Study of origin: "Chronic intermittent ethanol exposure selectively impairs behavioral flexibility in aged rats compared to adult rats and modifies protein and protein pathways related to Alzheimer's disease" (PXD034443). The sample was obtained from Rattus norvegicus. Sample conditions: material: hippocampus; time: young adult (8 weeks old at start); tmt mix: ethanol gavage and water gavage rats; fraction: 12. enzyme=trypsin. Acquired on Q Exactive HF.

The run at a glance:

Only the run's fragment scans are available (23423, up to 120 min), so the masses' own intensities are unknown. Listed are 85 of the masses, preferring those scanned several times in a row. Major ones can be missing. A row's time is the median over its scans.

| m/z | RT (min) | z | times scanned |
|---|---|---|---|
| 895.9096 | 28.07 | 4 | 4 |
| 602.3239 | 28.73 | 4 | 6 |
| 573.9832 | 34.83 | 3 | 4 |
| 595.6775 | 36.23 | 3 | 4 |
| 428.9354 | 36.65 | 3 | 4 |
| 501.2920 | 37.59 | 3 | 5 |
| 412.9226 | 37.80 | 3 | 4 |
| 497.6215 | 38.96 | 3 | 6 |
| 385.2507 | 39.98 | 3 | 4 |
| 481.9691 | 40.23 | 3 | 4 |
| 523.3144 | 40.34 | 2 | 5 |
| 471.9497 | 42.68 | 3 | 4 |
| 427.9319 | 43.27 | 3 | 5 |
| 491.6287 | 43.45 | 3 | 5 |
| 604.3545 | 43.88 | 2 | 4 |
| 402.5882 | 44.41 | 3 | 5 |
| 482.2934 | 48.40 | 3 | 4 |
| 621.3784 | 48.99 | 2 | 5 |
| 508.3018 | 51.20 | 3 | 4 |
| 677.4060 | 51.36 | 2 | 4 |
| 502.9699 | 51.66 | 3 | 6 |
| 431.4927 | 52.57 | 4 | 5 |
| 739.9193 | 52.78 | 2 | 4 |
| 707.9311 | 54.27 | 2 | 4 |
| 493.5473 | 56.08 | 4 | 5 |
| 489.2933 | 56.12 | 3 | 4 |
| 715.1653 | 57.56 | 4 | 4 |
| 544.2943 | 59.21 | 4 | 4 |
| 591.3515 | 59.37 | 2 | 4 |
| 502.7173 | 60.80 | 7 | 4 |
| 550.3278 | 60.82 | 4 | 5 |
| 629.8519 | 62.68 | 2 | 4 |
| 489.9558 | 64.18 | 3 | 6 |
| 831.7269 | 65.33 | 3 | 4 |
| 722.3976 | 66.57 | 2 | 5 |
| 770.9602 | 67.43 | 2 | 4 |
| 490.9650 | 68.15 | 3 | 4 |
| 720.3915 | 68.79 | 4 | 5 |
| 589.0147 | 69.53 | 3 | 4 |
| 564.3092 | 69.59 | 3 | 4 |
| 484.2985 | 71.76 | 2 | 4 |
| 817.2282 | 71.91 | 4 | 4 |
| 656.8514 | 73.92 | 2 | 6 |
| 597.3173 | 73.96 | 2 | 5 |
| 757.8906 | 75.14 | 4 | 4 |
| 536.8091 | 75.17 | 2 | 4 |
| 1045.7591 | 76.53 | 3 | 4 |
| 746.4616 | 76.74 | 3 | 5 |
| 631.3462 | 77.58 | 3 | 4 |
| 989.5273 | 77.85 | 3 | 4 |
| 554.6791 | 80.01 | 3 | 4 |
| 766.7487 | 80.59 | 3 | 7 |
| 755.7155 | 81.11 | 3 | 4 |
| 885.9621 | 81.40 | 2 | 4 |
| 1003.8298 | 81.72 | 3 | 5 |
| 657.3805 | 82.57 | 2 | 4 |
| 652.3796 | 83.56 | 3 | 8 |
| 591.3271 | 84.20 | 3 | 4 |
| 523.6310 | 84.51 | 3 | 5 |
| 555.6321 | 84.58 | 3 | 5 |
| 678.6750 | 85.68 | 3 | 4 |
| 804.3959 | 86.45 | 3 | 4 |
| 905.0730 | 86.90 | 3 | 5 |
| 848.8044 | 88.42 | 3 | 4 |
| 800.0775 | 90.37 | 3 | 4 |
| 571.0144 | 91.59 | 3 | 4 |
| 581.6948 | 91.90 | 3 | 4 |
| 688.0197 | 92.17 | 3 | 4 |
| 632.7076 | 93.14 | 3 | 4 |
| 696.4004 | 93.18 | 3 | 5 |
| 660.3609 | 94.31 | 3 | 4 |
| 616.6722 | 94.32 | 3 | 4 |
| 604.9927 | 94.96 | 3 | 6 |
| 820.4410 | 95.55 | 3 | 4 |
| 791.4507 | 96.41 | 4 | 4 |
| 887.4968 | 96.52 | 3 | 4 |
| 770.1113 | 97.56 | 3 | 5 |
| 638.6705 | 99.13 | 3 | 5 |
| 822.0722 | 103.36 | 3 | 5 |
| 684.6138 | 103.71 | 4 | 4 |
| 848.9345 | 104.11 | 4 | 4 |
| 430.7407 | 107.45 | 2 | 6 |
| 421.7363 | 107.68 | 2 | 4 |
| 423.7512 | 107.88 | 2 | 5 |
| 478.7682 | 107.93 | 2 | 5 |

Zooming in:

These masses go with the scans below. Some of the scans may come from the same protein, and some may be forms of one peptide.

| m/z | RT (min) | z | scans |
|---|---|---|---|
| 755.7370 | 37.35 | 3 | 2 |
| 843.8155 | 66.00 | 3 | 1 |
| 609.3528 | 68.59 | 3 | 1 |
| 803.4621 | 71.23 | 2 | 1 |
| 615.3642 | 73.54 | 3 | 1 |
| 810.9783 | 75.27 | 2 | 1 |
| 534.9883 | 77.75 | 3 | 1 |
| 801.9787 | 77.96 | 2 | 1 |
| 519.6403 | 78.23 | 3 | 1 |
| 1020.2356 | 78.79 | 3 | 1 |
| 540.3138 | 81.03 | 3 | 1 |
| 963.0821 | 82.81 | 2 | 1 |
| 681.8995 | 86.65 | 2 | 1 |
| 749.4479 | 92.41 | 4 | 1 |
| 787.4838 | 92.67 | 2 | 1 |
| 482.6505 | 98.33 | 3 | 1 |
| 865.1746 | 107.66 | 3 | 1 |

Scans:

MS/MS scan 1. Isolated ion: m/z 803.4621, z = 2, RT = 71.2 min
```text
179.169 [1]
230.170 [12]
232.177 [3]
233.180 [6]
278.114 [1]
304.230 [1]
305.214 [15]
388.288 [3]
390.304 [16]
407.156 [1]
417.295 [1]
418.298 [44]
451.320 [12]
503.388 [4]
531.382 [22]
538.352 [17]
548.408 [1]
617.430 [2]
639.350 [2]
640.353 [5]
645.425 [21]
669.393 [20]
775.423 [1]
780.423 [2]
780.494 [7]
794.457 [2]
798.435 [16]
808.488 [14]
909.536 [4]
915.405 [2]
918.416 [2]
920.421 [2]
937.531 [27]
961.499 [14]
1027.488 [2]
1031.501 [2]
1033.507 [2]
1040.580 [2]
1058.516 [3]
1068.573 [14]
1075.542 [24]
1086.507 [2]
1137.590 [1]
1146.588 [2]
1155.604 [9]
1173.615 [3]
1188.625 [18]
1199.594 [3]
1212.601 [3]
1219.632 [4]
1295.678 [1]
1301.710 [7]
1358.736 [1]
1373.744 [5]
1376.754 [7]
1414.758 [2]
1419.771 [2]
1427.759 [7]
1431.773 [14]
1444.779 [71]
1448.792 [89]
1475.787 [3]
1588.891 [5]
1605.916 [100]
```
Candidate: [TMTpro]-LINYEMSK[TMTpro], 0.99
Fragment assignments:
ion	m/z
y1	451.320
y2	538.352
y3	669.393
y4	798.435
y5	961.499
y6	1075.542
y7	1188.625
b1	418.298
b2	531.382
b3	645.425
b4	808.488
b5	937.531
b6	1068.573
b7	1155.604
y4-H2O	780.423
y6-NH3	1058.516
b7-H2O	1137.590
a1	390.304
a2	503.388
a3	617.430
a4	780.494
a5	909.536
a6	1040.580
prec-H2O++	794.457
prec	1605.916
internal NY	278.114
internal NYE	407.156
tag ion	305.214

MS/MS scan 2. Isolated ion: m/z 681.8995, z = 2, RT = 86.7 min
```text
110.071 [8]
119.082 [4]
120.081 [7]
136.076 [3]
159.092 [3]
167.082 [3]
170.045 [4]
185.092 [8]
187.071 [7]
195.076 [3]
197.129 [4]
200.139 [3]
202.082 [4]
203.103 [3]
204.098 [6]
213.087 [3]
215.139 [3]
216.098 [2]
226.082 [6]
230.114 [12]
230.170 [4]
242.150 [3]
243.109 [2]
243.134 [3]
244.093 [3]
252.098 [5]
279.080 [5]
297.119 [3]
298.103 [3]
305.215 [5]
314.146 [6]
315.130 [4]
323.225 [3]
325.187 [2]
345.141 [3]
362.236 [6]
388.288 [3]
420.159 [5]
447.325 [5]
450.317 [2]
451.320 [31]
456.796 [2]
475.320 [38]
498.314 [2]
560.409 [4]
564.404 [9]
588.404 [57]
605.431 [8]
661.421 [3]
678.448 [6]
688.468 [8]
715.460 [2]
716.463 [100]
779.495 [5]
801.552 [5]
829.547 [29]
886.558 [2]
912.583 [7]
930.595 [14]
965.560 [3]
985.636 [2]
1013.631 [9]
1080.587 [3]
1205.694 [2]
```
Candidate: [TMTpro]-GLLQLTTQNA, 0.99
Fragment assignments:
ion	m/z
y2	204.098
b1	362.236
b2	475.320
b3	588.404
b4	716.463
b5	829.547
b6	930.595
y2-NH3	187.071
y3-H2O	314.146
y3-NH3	315.130
b6-H2O	912.583
b7-H2O	1013.631
a2	447.325
a3	560.409
a4	688.468
a5	801.552
internal TT-H2O	185.092
internal LT-H2O	197.129
internal TT	203.103
internal LT	215.139
internal TQ	230.114
internal LQ	242.150
internal QN	243.109
tag ion	305.215

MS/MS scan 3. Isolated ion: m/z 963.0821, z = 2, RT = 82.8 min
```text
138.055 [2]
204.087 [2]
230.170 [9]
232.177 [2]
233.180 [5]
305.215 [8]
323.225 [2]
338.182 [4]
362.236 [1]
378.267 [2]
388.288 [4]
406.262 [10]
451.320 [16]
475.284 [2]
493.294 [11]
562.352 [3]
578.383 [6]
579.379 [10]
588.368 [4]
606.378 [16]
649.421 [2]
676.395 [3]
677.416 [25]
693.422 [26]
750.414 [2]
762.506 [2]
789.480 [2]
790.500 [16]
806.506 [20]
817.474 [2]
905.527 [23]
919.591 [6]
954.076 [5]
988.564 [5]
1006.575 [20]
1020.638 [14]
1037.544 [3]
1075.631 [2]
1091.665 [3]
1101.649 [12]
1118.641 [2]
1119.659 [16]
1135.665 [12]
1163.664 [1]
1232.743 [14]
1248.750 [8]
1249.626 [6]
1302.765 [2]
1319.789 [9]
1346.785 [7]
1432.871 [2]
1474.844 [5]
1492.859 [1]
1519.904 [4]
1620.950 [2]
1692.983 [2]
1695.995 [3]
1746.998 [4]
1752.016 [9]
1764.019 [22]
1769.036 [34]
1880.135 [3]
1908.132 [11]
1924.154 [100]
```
Candidate: [TMTpro]-TSIAIDTIINQK[TMTpro], 0.99
Fragment assignments:
ion	m/z
y1	451.320
y2	579.379
y3	693.422
y4	806.506
y5	919.591
y6	1020.638
y7	1135.665
y8	1248.750
y9	1319.789
y10	1432.871
y11	1519.904
b1	406.262
b2	493.294
b3	606.378
b4	677.416
b5	790.500
b6	905.527
b7	1006.575
b8	1119.659
b9	1232.743
b10	1346.785
b11	1474.844
y2-NH3	562.352
y3-NH3	676.395
y4-NH3	789.480
y7-NH3	1118.641
y9-NH3	1302.765
b2-H2O	475.284
b3-H2O	588.368
b7-H2O	988.564
b8-H2O	1101.649
a1	378.267
a3	578.383
a4	649.421
a5	762.506
a8	1091.665
prec-H2O++	954.076
tag ion	305.215

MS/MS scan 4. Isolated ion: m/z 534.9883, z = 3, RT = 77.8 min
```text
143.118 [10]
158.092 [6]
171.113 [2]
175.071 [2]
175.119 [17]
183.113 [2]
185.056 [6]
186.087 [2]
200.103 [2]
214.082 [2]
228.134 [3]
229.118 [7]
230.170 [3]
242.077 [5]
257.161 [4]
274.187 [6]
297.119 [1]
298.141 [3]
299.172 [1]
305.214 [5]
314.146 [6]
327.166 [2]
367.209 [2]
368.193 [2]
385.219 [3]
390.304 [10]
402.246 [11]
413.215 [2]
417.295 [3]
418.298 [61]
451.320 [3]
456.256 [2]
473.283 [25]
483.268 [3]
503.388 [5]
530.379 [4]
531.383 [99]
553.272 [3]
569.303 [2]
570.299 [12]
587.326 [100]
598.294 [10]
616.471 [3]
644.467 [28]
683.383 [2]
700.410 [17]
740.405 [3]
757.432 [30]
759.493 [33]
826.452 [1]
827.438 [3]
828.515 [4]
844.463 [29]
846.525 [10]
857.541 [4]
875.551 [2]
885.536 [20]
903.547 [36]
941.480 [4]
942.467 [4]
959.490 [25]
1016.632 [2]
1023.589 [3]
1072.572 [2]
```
Candidate: [TMTpro]-LLLDSGINAQVR, 0.99
Fragment assignments:
ion	m/z
y1	175.119
y2	274.187
y3	402.246
y4	473.283
y5	587.326
y6	700.410
y7	757.432
y8	844.463
y9	959.490
y10	1072.572
b1	418.298
b2	531.383
b3	644.467
b4	759.493
b5	846.525
b6	903.547
b7	1016.632
y1-NH3	158.092
y2-NH3	257.161
y3-NH3	385.219
y4-NH3	456.256
y5-NH3	570.299
y6-NH3	683.383
y7-NH3	740.405
y8-H2O	826.452
y8-NH3	827.438
y9-H2O	941.480
y9-NH3	942.467
b5-H2O	828.515
b6-H2O	885.536
a1	390.304
a2	503.388
a3	616.471
a6	875.551
internal GI-CO	143.118
internal GI	171.113
internal NA	186.087
internal AQ	200.103
internal IN	228.134
internal LD	229.118
internal INA	299.172
internal NAQ	314.146
internal NAQV	413.215
tag ion	305.214

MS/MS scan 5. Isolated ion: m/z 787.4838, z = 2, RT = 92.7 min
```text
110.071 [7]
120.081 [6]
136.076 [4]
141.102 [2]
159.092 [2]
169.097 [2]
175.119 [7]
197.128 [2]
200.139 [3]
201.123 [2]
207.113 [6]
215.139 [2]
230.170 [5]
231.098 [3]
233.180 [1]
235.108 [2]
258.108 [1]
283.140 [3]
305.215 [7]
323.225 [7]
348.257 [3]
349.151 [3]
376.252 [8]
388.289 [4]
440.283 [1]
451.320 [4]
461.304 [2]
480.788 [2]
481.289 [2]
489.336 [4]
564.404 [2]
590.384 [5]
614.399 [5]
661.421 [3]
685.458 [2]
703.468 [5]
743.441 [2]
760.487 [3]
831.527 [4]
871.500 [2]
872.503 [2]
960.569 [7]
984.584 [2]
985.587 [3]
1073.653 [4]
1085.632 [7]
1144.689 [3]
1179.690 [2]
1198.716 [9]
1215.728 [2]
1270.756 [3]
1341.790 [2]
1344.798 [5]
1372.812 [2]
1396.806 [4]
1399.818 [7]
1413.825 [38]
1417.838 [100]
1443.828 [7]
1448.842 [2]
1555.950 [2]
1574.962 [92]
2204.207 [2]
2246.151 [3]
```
Candidate: [TMTpro]-ALTIQEIAALAR, 0.99
Fragment assignments:
ion	m/z
y1	175.119
y6	614.399
y7	743.441
y8	871.500
y9	984.584
y10	1085.632
y11	1198.716
b1	376.252
b2	489.336
b3	590.384
b4	703.468
b5	831.527
b6	960.569
b7	1073.653
b8	1144.689
b9	1215.728
b4-H2O	685.458
a1	348.257
tag ion	305.215

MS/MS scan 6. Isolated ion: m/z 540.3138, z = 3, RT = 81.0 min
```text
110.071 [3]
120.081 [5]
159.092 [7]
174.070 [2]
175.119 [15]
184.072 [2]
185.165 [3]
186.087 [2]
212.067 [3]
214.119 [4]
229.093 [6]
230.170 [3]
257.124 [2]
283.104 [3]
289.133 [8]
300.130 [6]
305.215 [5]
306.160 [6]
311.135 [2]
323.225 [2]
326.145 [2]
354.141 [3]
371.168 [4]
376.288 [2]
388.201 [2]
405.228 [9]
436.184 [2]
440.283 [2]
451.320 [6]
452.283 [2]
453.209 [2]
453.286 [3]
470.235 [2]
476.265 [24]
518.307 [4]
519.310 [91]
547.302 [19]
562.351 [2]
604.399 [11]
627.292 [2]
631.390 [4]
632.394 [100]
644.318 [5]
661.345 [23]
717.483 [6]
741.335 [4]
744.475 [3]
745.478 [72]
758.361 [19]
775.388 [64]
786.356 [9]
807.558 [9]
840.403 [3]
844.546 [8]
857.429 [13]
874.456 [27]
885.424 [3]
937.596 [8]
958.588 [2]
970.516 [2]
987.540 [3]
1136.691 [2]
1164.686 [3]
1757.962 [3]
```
Candidate: [TMTpro]-VDILVNNAAVMR, 0.99
Fragment assignments:
ion	m/z
y1	175.119
y2	306.160
y3	405.228
y4	476.265
y5	547.302
y6	661.345
y7	775.388
y7++	388.201
y8	874.456
y9	987.540
b2	519.310
b3	632.394
b4	745.478
b5	844.546
b6	958.588
y2-NH3	289.133
y6-NH3	644.318
y7-NH3	758.361
y8-NH3	857.429
y9-NH3	970.516
a1	376.288
a3	604.399
a4	717.483
internal NA	186.087
internal VN	214.119
internal NN	229.093
internal NAA	257.124
internal NNA	300.130
internal NNAA	371.168
internal ILVN	440.283
tag ion	305.215

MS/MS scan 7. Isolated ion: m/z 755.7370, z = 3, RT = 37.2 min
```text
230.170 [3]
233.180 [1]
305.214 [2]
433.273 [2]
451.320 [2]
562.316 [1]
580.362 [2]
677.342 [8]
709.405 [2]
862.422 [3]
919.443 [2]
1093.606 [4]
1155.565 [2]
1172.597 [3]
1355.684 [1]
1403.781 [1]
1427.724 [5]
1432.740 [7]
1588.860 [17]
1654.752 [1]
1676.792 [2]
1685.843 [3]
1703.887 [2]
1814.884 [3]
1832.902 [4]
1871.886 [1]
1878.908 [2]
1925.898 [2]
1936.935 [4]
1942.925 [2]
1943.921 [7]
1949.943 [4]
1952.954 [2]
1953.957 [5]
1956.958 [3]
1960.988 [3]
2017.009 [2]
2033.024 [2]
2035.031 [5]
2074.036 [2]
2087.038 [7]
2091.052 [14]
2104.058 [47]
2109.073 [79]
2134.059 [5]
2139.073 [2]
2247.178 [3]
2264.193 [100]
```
Candidate: [TMTpro]-QEDGQGPRPSSIEEK[TMTpro], 0.99
Fragment assignments:
ion	m/z
y1	451.320
y2	580.362
y3	709.405
y7	1093.606
y10	1403.781
y12	1588.860
y13	1703.887
b1	433.273
b2	562.316
b3	677.342
b5	862.422
b6	919.443
b8	1172.597
b13	1685.843
b14	1814.884
b8-NH3	1155.565
tag ion	305.214

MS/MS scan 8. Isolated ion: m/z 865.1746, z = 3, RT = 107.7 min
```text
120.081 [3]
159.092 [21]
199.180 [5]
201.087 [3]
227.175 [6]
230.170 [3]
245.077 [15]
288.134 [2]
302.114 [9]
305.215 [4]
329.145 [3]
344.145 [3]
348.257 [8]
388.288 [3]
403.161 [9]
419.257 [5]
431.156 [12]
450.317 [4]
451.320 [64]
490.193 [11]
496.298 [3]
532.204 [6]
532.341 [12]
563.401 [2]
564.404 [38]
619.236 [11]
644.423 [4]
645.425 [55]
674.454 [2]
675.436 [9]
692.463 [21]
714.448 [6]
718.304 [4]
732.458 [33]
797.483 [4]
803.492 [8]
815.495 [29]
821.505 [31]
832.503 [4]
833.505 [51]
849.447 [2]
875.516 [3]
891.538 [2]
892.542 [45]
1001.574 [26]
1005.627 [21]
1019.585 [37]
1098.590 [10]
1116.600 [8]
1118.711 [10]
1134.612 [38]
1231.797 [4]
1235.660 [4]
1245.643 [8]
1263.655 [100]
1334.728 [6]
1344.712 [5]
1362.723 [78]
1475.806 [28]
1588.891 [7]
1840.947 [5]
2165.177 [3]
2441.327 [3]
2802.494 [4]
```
Candidate: [TMTpro]-NLLSTWDEVILIAEQLK[TMTpro], 0.99
Fragment assignments:
ion	m/z
y1	451.320
y2	564.404
y3	692.463
y4	821.505
y5	892.542
y6	1005.627
y7	1118.711
y8	1231.797
b1	419.257
b2	532.341
b3	645.425
b4	732.458
b5	833.505
b6	1019.585
b7	1134.612
b8	1263.655
b9	1362.723
b10	1475.806
b11	1588.891
y3-H2O	674.454
y3-NH3	675.436
y4-H2O	803.492
y5-NH3	875.516
b4-H2O	714.448
b5-H2O	815.495
b6-H2O	1001.574
b7-H2O	1116.600
b8-H2O	1245.643
b9-H2O	1344.712
a8	1235.660
a9	1334.728
internal LL-CO	199.180
internal AE	201.087
internal LL	227.175
internal DE	245.077
internal TW	288.134
internal WD	302.114
internal AEQ	329.145
internal DEV	344.145
internal TWD	403.161
internal WDE	431.156
internal STWD	490.193
internal TWDE	532.204
imm(W)	159.092
tag ion	305.215

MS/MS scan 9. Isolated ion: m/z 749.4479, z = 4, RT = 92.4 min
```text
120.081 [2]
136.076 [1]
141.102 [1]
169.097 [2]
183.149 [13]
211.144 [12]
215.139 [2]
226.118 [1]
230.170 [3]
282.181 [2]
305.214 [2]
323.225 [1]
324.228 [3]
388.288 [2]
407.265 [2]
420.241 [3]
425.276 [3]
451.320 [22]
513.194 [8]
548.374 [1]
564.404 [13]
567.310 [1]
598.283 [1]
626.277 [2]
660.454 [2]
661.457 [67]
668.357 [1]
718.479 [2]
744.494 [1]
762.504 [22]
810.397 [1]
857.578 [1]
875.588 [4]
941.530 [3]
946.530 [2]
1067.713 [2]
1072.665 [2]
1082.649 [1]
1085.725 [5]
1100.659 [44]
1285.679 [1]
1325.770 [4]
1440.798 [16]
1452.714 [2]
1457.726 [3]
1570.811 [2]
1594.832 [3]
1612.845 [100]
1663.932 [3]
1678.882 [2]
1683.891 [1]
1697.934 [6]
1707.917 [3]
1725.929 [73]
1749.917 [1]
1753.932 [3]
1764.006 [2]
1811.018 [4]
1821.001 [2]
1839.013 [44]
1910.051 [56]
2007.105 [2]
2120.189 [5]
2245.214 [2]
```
Candidate: [TMTpro]-DFTK[TMTpro]PQDGDIIAPLITPLK[TMTpro], 0.99
Fragment assignments:
ion	m/z
y1	451.320
y2	564.404
y3	661.457
y4	762.504
y5	875.588
y7	1085.725
b1	420.241
b2	567.310
b3	668.357
b4	1100.659
b6	1325.770
b7	1440.798
b9	1612.845
b10	1725.929
b11	1839.013
b12	1910.051
b13	2007.105
b14	2120.189
y4-H2O	744.494
y5-H2O	857.578
y7-H2O	1067.713
b4-H2O	1082.649
b9-H2O	1594.832
b10-H2O	1707.917
b11-H2O	1821.001
b12-H2O++	946.530
a4	1072.665
a10	1697.934
a11	1811.018
internal AP-CO	141.102
internal AP	169.097
internal PL-CO	183.149
internal PL	211.144
internal IT	215.139
internal PQ	226.118
internal IAP	282.181
internal PLI	324.228
internal PLIT	425.276
internal PQDGD	513.194
internal PQDGDI	626.277
imm(F)	120.081
tag ion	305.214

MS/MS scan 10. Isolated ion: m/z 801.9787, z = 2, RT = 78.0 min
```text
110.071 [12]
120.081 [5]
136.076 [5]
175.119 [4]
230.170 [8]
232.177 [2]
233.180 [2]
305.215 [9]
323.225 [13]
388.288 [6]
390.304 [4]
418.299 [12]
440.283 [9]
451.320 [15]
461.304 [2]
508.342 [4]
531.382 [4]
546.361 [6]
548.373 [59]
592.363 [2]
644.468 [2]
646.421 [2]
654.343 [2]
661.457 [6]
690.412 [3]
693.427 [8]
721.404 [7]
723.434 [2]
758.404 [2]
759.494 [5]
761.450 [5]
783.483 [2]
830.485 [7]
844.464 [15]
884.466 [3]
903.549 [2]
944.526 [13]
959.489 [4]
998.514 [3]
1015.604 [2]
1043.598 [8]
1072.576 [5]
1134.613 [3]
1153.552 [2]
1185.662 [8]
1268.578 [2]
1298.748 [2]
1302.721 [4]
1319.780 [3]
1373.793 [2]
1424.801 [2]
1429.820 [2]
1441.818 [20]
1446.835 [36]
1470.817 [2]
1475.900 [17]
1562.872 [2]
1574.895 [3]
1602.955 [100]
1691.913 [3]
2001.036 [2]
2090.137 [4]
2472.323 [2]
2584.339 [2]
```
Same neutral mass as scan 4, in a different charge state and at about the same time. Shared peaks include scan 4's b2, b3, b4, b6, y1, y8, y9 and y10.
Candidate: [TMTpro]-LLLDSGINAQVR, 0.90
Fragment assignments:
ion	m/z
y1	175.119
y8	844.464
y9	959.489
y10	1072.576
y11	1185.662
b1	418.299
b2	531.382
b3	644.468
b4	759.494
b6	903.549
a1	390.304
prec	1602.955
tag ion	305.215

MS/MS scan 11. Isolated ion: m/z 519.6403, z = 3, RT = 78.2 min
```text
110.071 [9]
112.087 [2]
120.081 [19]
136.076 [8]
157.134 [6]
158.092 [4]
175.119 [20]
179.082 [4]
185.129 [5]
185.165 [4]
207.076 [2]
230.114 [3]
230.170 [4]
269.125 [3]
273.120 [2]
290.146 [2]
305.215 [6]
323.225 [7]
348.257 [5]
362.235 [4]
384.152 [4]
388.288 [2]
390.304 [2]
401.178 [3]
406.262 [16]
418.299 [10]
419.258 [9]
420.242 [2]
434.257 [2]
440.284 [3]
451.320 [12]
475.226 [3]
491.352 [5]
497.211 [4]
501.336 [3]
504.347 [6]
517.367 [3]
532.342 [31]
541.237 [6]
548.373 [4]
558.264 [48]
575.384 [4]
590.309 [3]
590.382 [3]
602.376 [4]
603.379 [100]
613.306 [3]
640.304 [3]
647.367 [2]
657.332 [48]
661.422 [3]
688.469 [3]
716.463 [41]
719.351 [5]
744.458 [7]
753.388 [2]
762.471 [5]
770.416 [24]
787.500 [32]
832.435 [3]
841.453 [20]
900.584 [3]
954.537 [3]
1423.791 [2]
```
Candidate: [TMTpro]-GGLALALVGT[Dehydrated]QDR, 0.90
Fragment assignments:
ion	m/z
y1	175.119
y2	290.146
y5	558.264
y6	657.332
y7	770.416
y8	841.453
y9	954.537
b1	362.235
b2	419.258
b3	532.342
b4	603.379
b5	716.463
b6	787.500
b7	900.584
y1-NH3	158.092
y2-NH3	273.120
y3-NH3	401.178
y5-NH3	541.237
y6-NH3	640.304
y7-NH3	753.388
a3	504.347
a4	575.384
a5	688.469
internal LA-CO	157.134
internal LA	185.129
internal GT[Dehydrated]Q	269.125
internal GT[Dehydrated]QD	384.152
imm(R-NH3)	112.087
tag ion	305.215

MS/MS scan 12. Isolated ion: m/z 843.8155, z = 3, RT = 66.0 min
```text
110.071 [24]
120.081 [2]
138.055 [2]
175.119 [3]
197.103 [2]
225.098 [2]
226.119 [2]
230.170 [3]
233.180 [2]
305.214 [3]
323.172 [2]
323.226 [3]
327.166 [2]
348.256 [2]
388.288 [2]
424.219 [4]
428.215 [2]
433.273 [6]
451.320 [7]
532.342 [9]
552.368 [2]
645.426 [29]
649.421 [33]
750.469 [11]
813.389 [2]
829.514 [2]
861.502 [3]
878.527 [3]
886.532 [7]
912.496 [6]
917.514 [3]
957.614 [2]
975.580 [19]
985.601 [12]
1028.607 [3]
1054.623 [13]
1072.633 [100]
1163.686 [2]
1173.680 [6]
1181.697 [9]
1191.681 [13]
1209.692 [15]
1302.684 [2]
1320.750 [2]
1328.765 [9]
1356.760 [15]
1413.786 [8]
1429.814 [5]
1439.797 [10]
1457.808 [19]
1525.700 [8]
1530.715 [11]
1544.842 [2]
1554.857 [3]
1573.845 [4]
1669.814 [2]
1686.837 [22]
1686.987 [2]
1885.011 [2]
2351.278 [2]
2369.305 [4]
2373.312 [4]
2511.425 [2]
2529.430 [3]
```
Candidate: [TMTpro]-QVLPSGVSHFTPPQTPTK[TMTpro], 0.99
Fragment assignments:
ion	m/z
y1	451.320
y2	552.368
y3	649.421
y4	750.469
y5	878.527
y6	975.580
y8	1173.680
y9	1320.750
y11	1544.842
y15	1885.011
b1	433.273
b2	532.342
b3	645.426
b5	829.514
b6	886.532
b7	985.601
b8	1072.633
b9	1209.692
b10	1356.760
b11	1457.808
b12	1554.857
y5-NH3	861.502
b8-H2O	1054.623
b9-H2O	1191.681
b11-H2O	1439.797
a9	1181.697
a10	1328.765
a11	1429.814
prec	2529.430
internal SH-CO	197.103
internal SH	225.098
internal PQ	226.119
internal PPQ	323.172
internal PQT	327.166
internal TPPQ	424.219
internal QTPT	428.215
imm(H)	110.071
imm(F)	120.081
tag ion	305.214

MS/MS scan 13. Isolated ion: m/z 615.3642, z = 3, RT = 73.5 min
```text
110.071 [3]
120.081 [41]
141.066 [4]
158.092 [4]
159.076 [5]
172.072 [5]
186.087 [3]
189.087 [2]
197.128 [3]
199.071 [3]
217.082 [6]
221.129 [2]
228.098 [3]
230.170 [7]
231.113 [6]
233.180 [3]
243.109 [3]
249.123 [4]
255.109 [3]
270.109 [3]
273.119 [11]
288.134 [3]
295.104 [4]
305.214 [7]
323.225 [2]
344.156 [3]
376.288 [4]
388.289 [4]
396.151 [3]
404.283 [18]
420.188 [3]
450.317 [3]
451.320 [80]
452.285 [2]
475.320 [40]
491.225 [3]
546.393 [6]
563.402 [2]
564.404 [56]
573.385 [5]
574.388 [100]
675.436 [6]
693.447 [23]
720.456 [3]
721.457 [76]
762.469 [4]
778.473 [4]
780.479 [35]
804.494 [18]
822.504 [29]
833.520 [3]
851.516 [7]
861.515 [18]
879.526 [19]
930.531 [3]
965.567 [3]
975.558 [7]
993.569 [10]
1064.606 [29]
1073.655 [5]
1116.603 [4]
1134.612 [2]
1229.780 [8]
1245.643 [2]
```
Candidate: [TMTpro]-VAVFTGNASEIK[TMTpro], 0.99
Fragment assignments:
ion	m/z
y1	451.320
y2	564.404
y3	693.447
y4	780.479
y5	851.516
y6	965.567
b1	404.283
b2	475.320
b3	574.388
b4	721.457
b5	822.504
b6	879.526
b7	993.569
b8	1064.606
y3-H2O	675.436
y4-H2O	762.469
b5-H2O	804.494
b6-H2O	861.515
b7-H2O	975.558
b9-NH3	1134.612
a1	376.288
a3	546.393
internal TG-H2O	141.066
internal NA-CO	158.092
internal TG	159.076
internal GN	172.072
internal NA	186.087
internal SE-CO	189.087
internal SE-H2O	199.071
internal SE	217.082
internal FT-CO	221.129
internal FT-H2O	231.113
internal GNA	243.109
internal FT	249.123
internal TGN-H2O	255.109
internal TGN	273.119
internal TGNA	344.156
internal FTGN	420.188
imm(F)	120.081
tag ion	305.214

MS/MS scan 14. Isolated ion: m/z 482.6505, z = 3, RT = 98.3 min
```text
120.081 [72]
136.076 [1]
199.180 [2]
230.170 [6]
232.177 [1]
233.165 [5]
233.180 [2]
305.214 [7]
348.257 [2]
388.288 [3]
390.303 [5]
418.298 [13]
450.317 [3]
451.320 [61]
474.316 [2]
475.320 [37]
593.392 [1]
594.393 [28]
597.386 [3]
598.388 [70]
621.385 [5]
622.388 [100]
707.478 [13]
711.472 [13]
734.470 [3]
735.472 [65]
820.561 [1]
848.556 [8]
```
Candidate: [TMTpro]-IGFLLFK[TMTpro], 0.50 / [TMTpro]-IGFILFK[TMTpro], 0.50
Fragment assignments under the best match:
ion	m/z
y1	451.320
y2	598.388
y3	711.472
b1	418.298
b2	475.320
b3	622.388
b4	735.472
b5	848.556
a1	390.303
a3	594.393
a4	707.478
a5	820.561
imm(F)	120.081
tag ion	305.214

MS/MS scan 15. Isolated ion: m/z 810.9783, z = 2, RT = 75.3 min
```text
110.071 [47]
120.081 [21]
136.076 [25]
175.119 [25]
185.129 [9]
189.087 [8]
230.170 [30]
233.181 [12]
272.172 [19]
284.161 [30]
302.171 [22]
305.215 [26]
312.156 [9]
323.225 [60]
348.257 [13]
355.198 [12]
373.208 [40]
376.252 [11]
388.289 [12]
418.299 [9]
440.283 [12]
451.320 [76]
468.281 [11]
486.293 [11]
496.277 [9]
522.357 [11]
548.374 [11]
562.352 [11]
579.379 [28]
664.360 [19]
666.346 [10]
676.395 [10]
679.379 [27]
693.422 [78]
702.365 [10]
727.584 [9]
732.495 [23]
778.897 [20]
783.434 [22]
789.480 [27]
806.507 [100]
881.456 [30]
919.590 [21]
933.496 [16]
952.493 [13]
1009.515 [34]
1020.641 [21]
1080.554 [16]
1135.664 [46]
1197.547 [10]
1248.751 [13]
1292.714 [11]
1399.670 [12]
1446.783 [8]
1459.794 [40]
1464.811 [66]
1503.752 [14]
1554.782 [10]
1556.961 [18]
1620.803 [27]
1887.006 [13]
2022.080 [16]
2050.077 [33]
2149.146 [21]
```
Against scan 3, the neutral mass is about 304.21 Da lighter. The peaks in common include that scan's y1, y2, y3, y4, y5, y6, y7 and y8. Shifted by that mass: that scan's b2 to 189.087, b3 to 302.171, b4 to 373.208, b5 to 486.293, b7 to 702.365.
Candidate: TSIAIDTIINQK[TMTpro], 0.99
Fragment assignments:
ion	m/z
y1	451.320
y2	579.379
y3	693.422
y4	806.507
y5	919.590
y6	1020.641
y7	1135.664
y8	1248.751
b2	189.087
b3	302.171
b4	373.208
b5	486.293
b7	702.365
y2-NH3	562.352
y3-NH3	676.395
y4-NH3	789.480
b3-H2O	284.161
b4-H2O	355.198
b5-H2O	468.281
tag ion	305.215

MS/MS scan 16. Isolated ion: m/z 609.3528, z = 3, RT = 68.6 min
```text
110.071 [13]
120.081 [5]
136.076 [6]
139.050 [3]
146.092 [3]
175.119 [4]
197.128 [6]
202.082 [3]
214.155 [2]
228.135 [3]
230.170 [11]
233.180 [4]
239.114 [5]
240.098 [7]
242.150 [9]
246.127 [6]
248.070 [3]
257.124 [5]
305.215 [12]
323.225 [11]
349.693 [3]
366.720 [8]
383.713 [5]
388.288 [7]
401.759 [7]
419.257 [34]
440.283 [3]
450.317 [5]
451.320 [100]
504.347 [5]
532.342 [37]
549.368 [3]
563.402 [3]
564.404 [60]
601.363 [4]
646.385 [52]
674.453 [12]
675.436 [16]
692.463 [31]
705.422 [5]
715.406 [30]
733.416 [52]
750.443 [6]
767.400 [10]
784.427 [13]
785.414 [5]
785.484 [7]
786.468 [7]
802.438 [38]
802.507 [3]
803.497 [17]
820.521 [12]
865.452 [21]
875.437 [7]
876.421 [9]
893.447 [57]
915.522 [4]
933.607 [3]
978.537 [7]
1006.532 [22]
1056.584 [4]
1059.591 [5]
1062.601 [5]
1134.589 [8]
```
Candidate: [TMTpro]-NLNSC[Carbamidomethyl]LQQLK[TMTpro], 0.99
Fragment assignments:
ion	m/z
y1	451.320
y2	564.404
y3	692.463
y4	820.521
y5	933.607
b1	419.257
b2	532.342
b3	646.385
b4	733.416
b5	893.447
b6	1006.532
b7	1134.589
y3-H2O	674.453
y3-NH3	675.436
y4-H2O	802.507
y4-NH3	803.497
b4-H2O	715.406
b5-H2O	875.437
b5-NH3	876.421
a2	504.347
a4	705.422
a5	865.452
a6	978.537
internal NS	202.082
internal LQ-CO	214.155
internal LN	228.135
internal LQ	242.150
internal SC[Carbamidomethyl]	248.070
internal QQ	257.124
tag ion	305.215

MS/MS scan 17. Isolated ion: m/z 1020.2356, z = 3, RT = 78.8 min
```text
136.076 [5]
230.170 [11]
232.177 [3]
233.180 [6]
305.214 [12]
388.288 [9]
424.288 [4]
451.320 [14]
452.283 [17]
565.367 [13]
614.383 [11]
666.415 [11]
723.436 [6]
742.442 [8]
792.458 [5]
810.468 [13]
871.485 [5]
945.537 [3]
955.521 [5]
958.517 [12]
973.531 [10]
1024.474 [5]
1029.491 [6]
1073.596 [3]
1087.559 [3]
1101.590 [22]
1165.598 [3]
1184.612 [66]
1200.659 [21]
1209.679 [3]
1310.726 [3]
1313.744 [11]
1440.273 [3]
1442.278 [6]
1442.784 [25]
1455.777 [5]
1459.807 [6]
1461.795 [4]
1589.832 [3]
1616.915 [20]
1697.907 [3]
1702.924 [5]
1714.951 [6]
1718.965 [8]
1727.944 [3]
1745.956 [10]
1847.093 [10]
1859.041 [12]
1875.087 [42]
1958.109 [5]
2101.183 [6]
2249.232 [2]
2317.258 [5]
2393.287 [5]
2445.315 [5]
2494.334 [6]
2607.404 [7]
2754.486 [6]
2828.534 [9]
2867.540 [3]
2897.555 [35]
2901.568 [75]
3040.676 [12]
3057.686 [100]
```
Candidate: [TMTpro]-FLTGSYQVLEK[TMTpro]PESEQYK[TMTpro], 0.99
Fragment assignments:
ion	m/z
y1	451.320
y2	614.383
y3	742.442
y4	871.485
y5	958.517
y6	1087.559
y7	1184.612
y8	1616.915
y9	1745.956
y10	1859.041
y11	1958.109
y13	2249.232
y15	2393.287
y16	2494.334
y17	2607.404
b1	452.283
b2	565.367
b3	666.415
b4	723.436
b5	810.468
b6	973.531
b7	1101.590
b8	1200.659
b9	1313.744
b10	1442.784
b11	1875.087
b13	2101.183
b15	2317.258
b16	2445.315
y9-H2O	1727.944
b5-H2O	792.458
b6-H2O	955.521
a1	424.288
a6	945.537
a7	1073.596
a11	1847.093
imm(Y)	136.076
tag ion	305.214

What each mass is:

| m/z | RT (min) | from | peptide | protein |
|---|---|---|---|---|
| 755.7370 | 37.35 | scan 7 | [TMTpro]-QEDGQGPRPSSIEEK[TMTpro] | Caskin1 |
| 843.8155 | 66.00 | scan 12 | [TMTpro]-QVLPSGVSHFTPPQTPTK[TMTpro] | Caskin1 |
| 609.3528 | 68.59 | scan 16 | [TMTpro]-NLNSC[Carbamidomethyl]LQQLK[TMTpro] | Golga3 |
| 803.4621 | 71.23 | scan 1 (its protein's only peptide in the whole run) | [TMTpro]-LINYEMSK[TMTpro] | Mpc1 (rests on one peptide) |
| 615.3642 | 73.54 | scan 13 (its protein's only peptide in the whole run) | [TMTpro]-VAVFTGNASEIK[TMTpro] | Mrpl1 (rests on one peptide) |
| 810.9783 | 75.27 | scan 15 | TSIAIDTIINQK[TMTpro] | Atp5f1a |
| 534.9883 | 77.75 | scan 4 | [TMTpro]-LLLDSGINAQVR | Caskin1 |
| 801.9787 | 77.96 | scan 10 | [TMTpro]-LLLDSGINAQVR | Caskin1 |
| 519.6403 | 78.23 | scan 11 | [TMTpro]-GGLALALVGT[Dehydrated]QDR | Agap2 |
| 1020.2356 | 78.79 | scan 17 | [TMTpro]-FLTGSYQVLEK[TMTpro]PESEQYK[TMTpro] | Agap2 |
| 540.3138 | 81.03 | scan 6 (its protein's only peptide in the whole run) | [TMTpro]-VDILVNNAAVMR | Rdh13 (rests on one peptide) |
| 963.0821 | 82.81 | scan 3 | [TMTpro]-TSIAIDTIINQK[TMTpro] | Atp5f1a |
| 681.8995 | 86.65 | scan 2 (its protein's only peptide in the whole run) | [TMTpro]-GLLQLTTQNA | Ahsa2 (rests on one peptide) |
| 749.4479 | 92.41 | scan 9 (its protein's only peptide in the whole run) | [TMTpro]-DFTK[TMTpro]PQDGDIIAPLITPLK[TMTpro] | Samhd1 (rests on one peptide) |
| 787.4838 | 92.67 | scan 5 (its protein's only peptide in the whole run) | [TMTpro]-ALTIQEIAALAR | Fam131a (rests on one peptide) |
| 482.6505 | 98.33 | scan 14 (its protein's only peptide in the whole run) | [TMTpro]-IGFLLFK[TMTpro] (I or L uncertain) | Grk3 (rests on one peptide) |
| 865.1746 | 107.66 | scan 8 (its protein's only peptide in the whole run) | [TMTpro]-NLLSTWDEVILIAEQLK[TMTpro] | Tbce (rests on one peptide) |

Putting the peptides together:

- Scans 4, 7, 10 and 12: 3 peptides of Caskin-1 (Caskin1, Q8VHK2). These scans cover residues 239-250, 768-785 and 1391-1405 of its 1430 residues.
- Scans 11 and 17: 2 peptides of Arf-GAP with GTPase, ANK repeat and PH domain-containing protein 2 (Agap2, Q8CGU4). These scans cover residues 420-437 and 500-512 of its 1186 residues.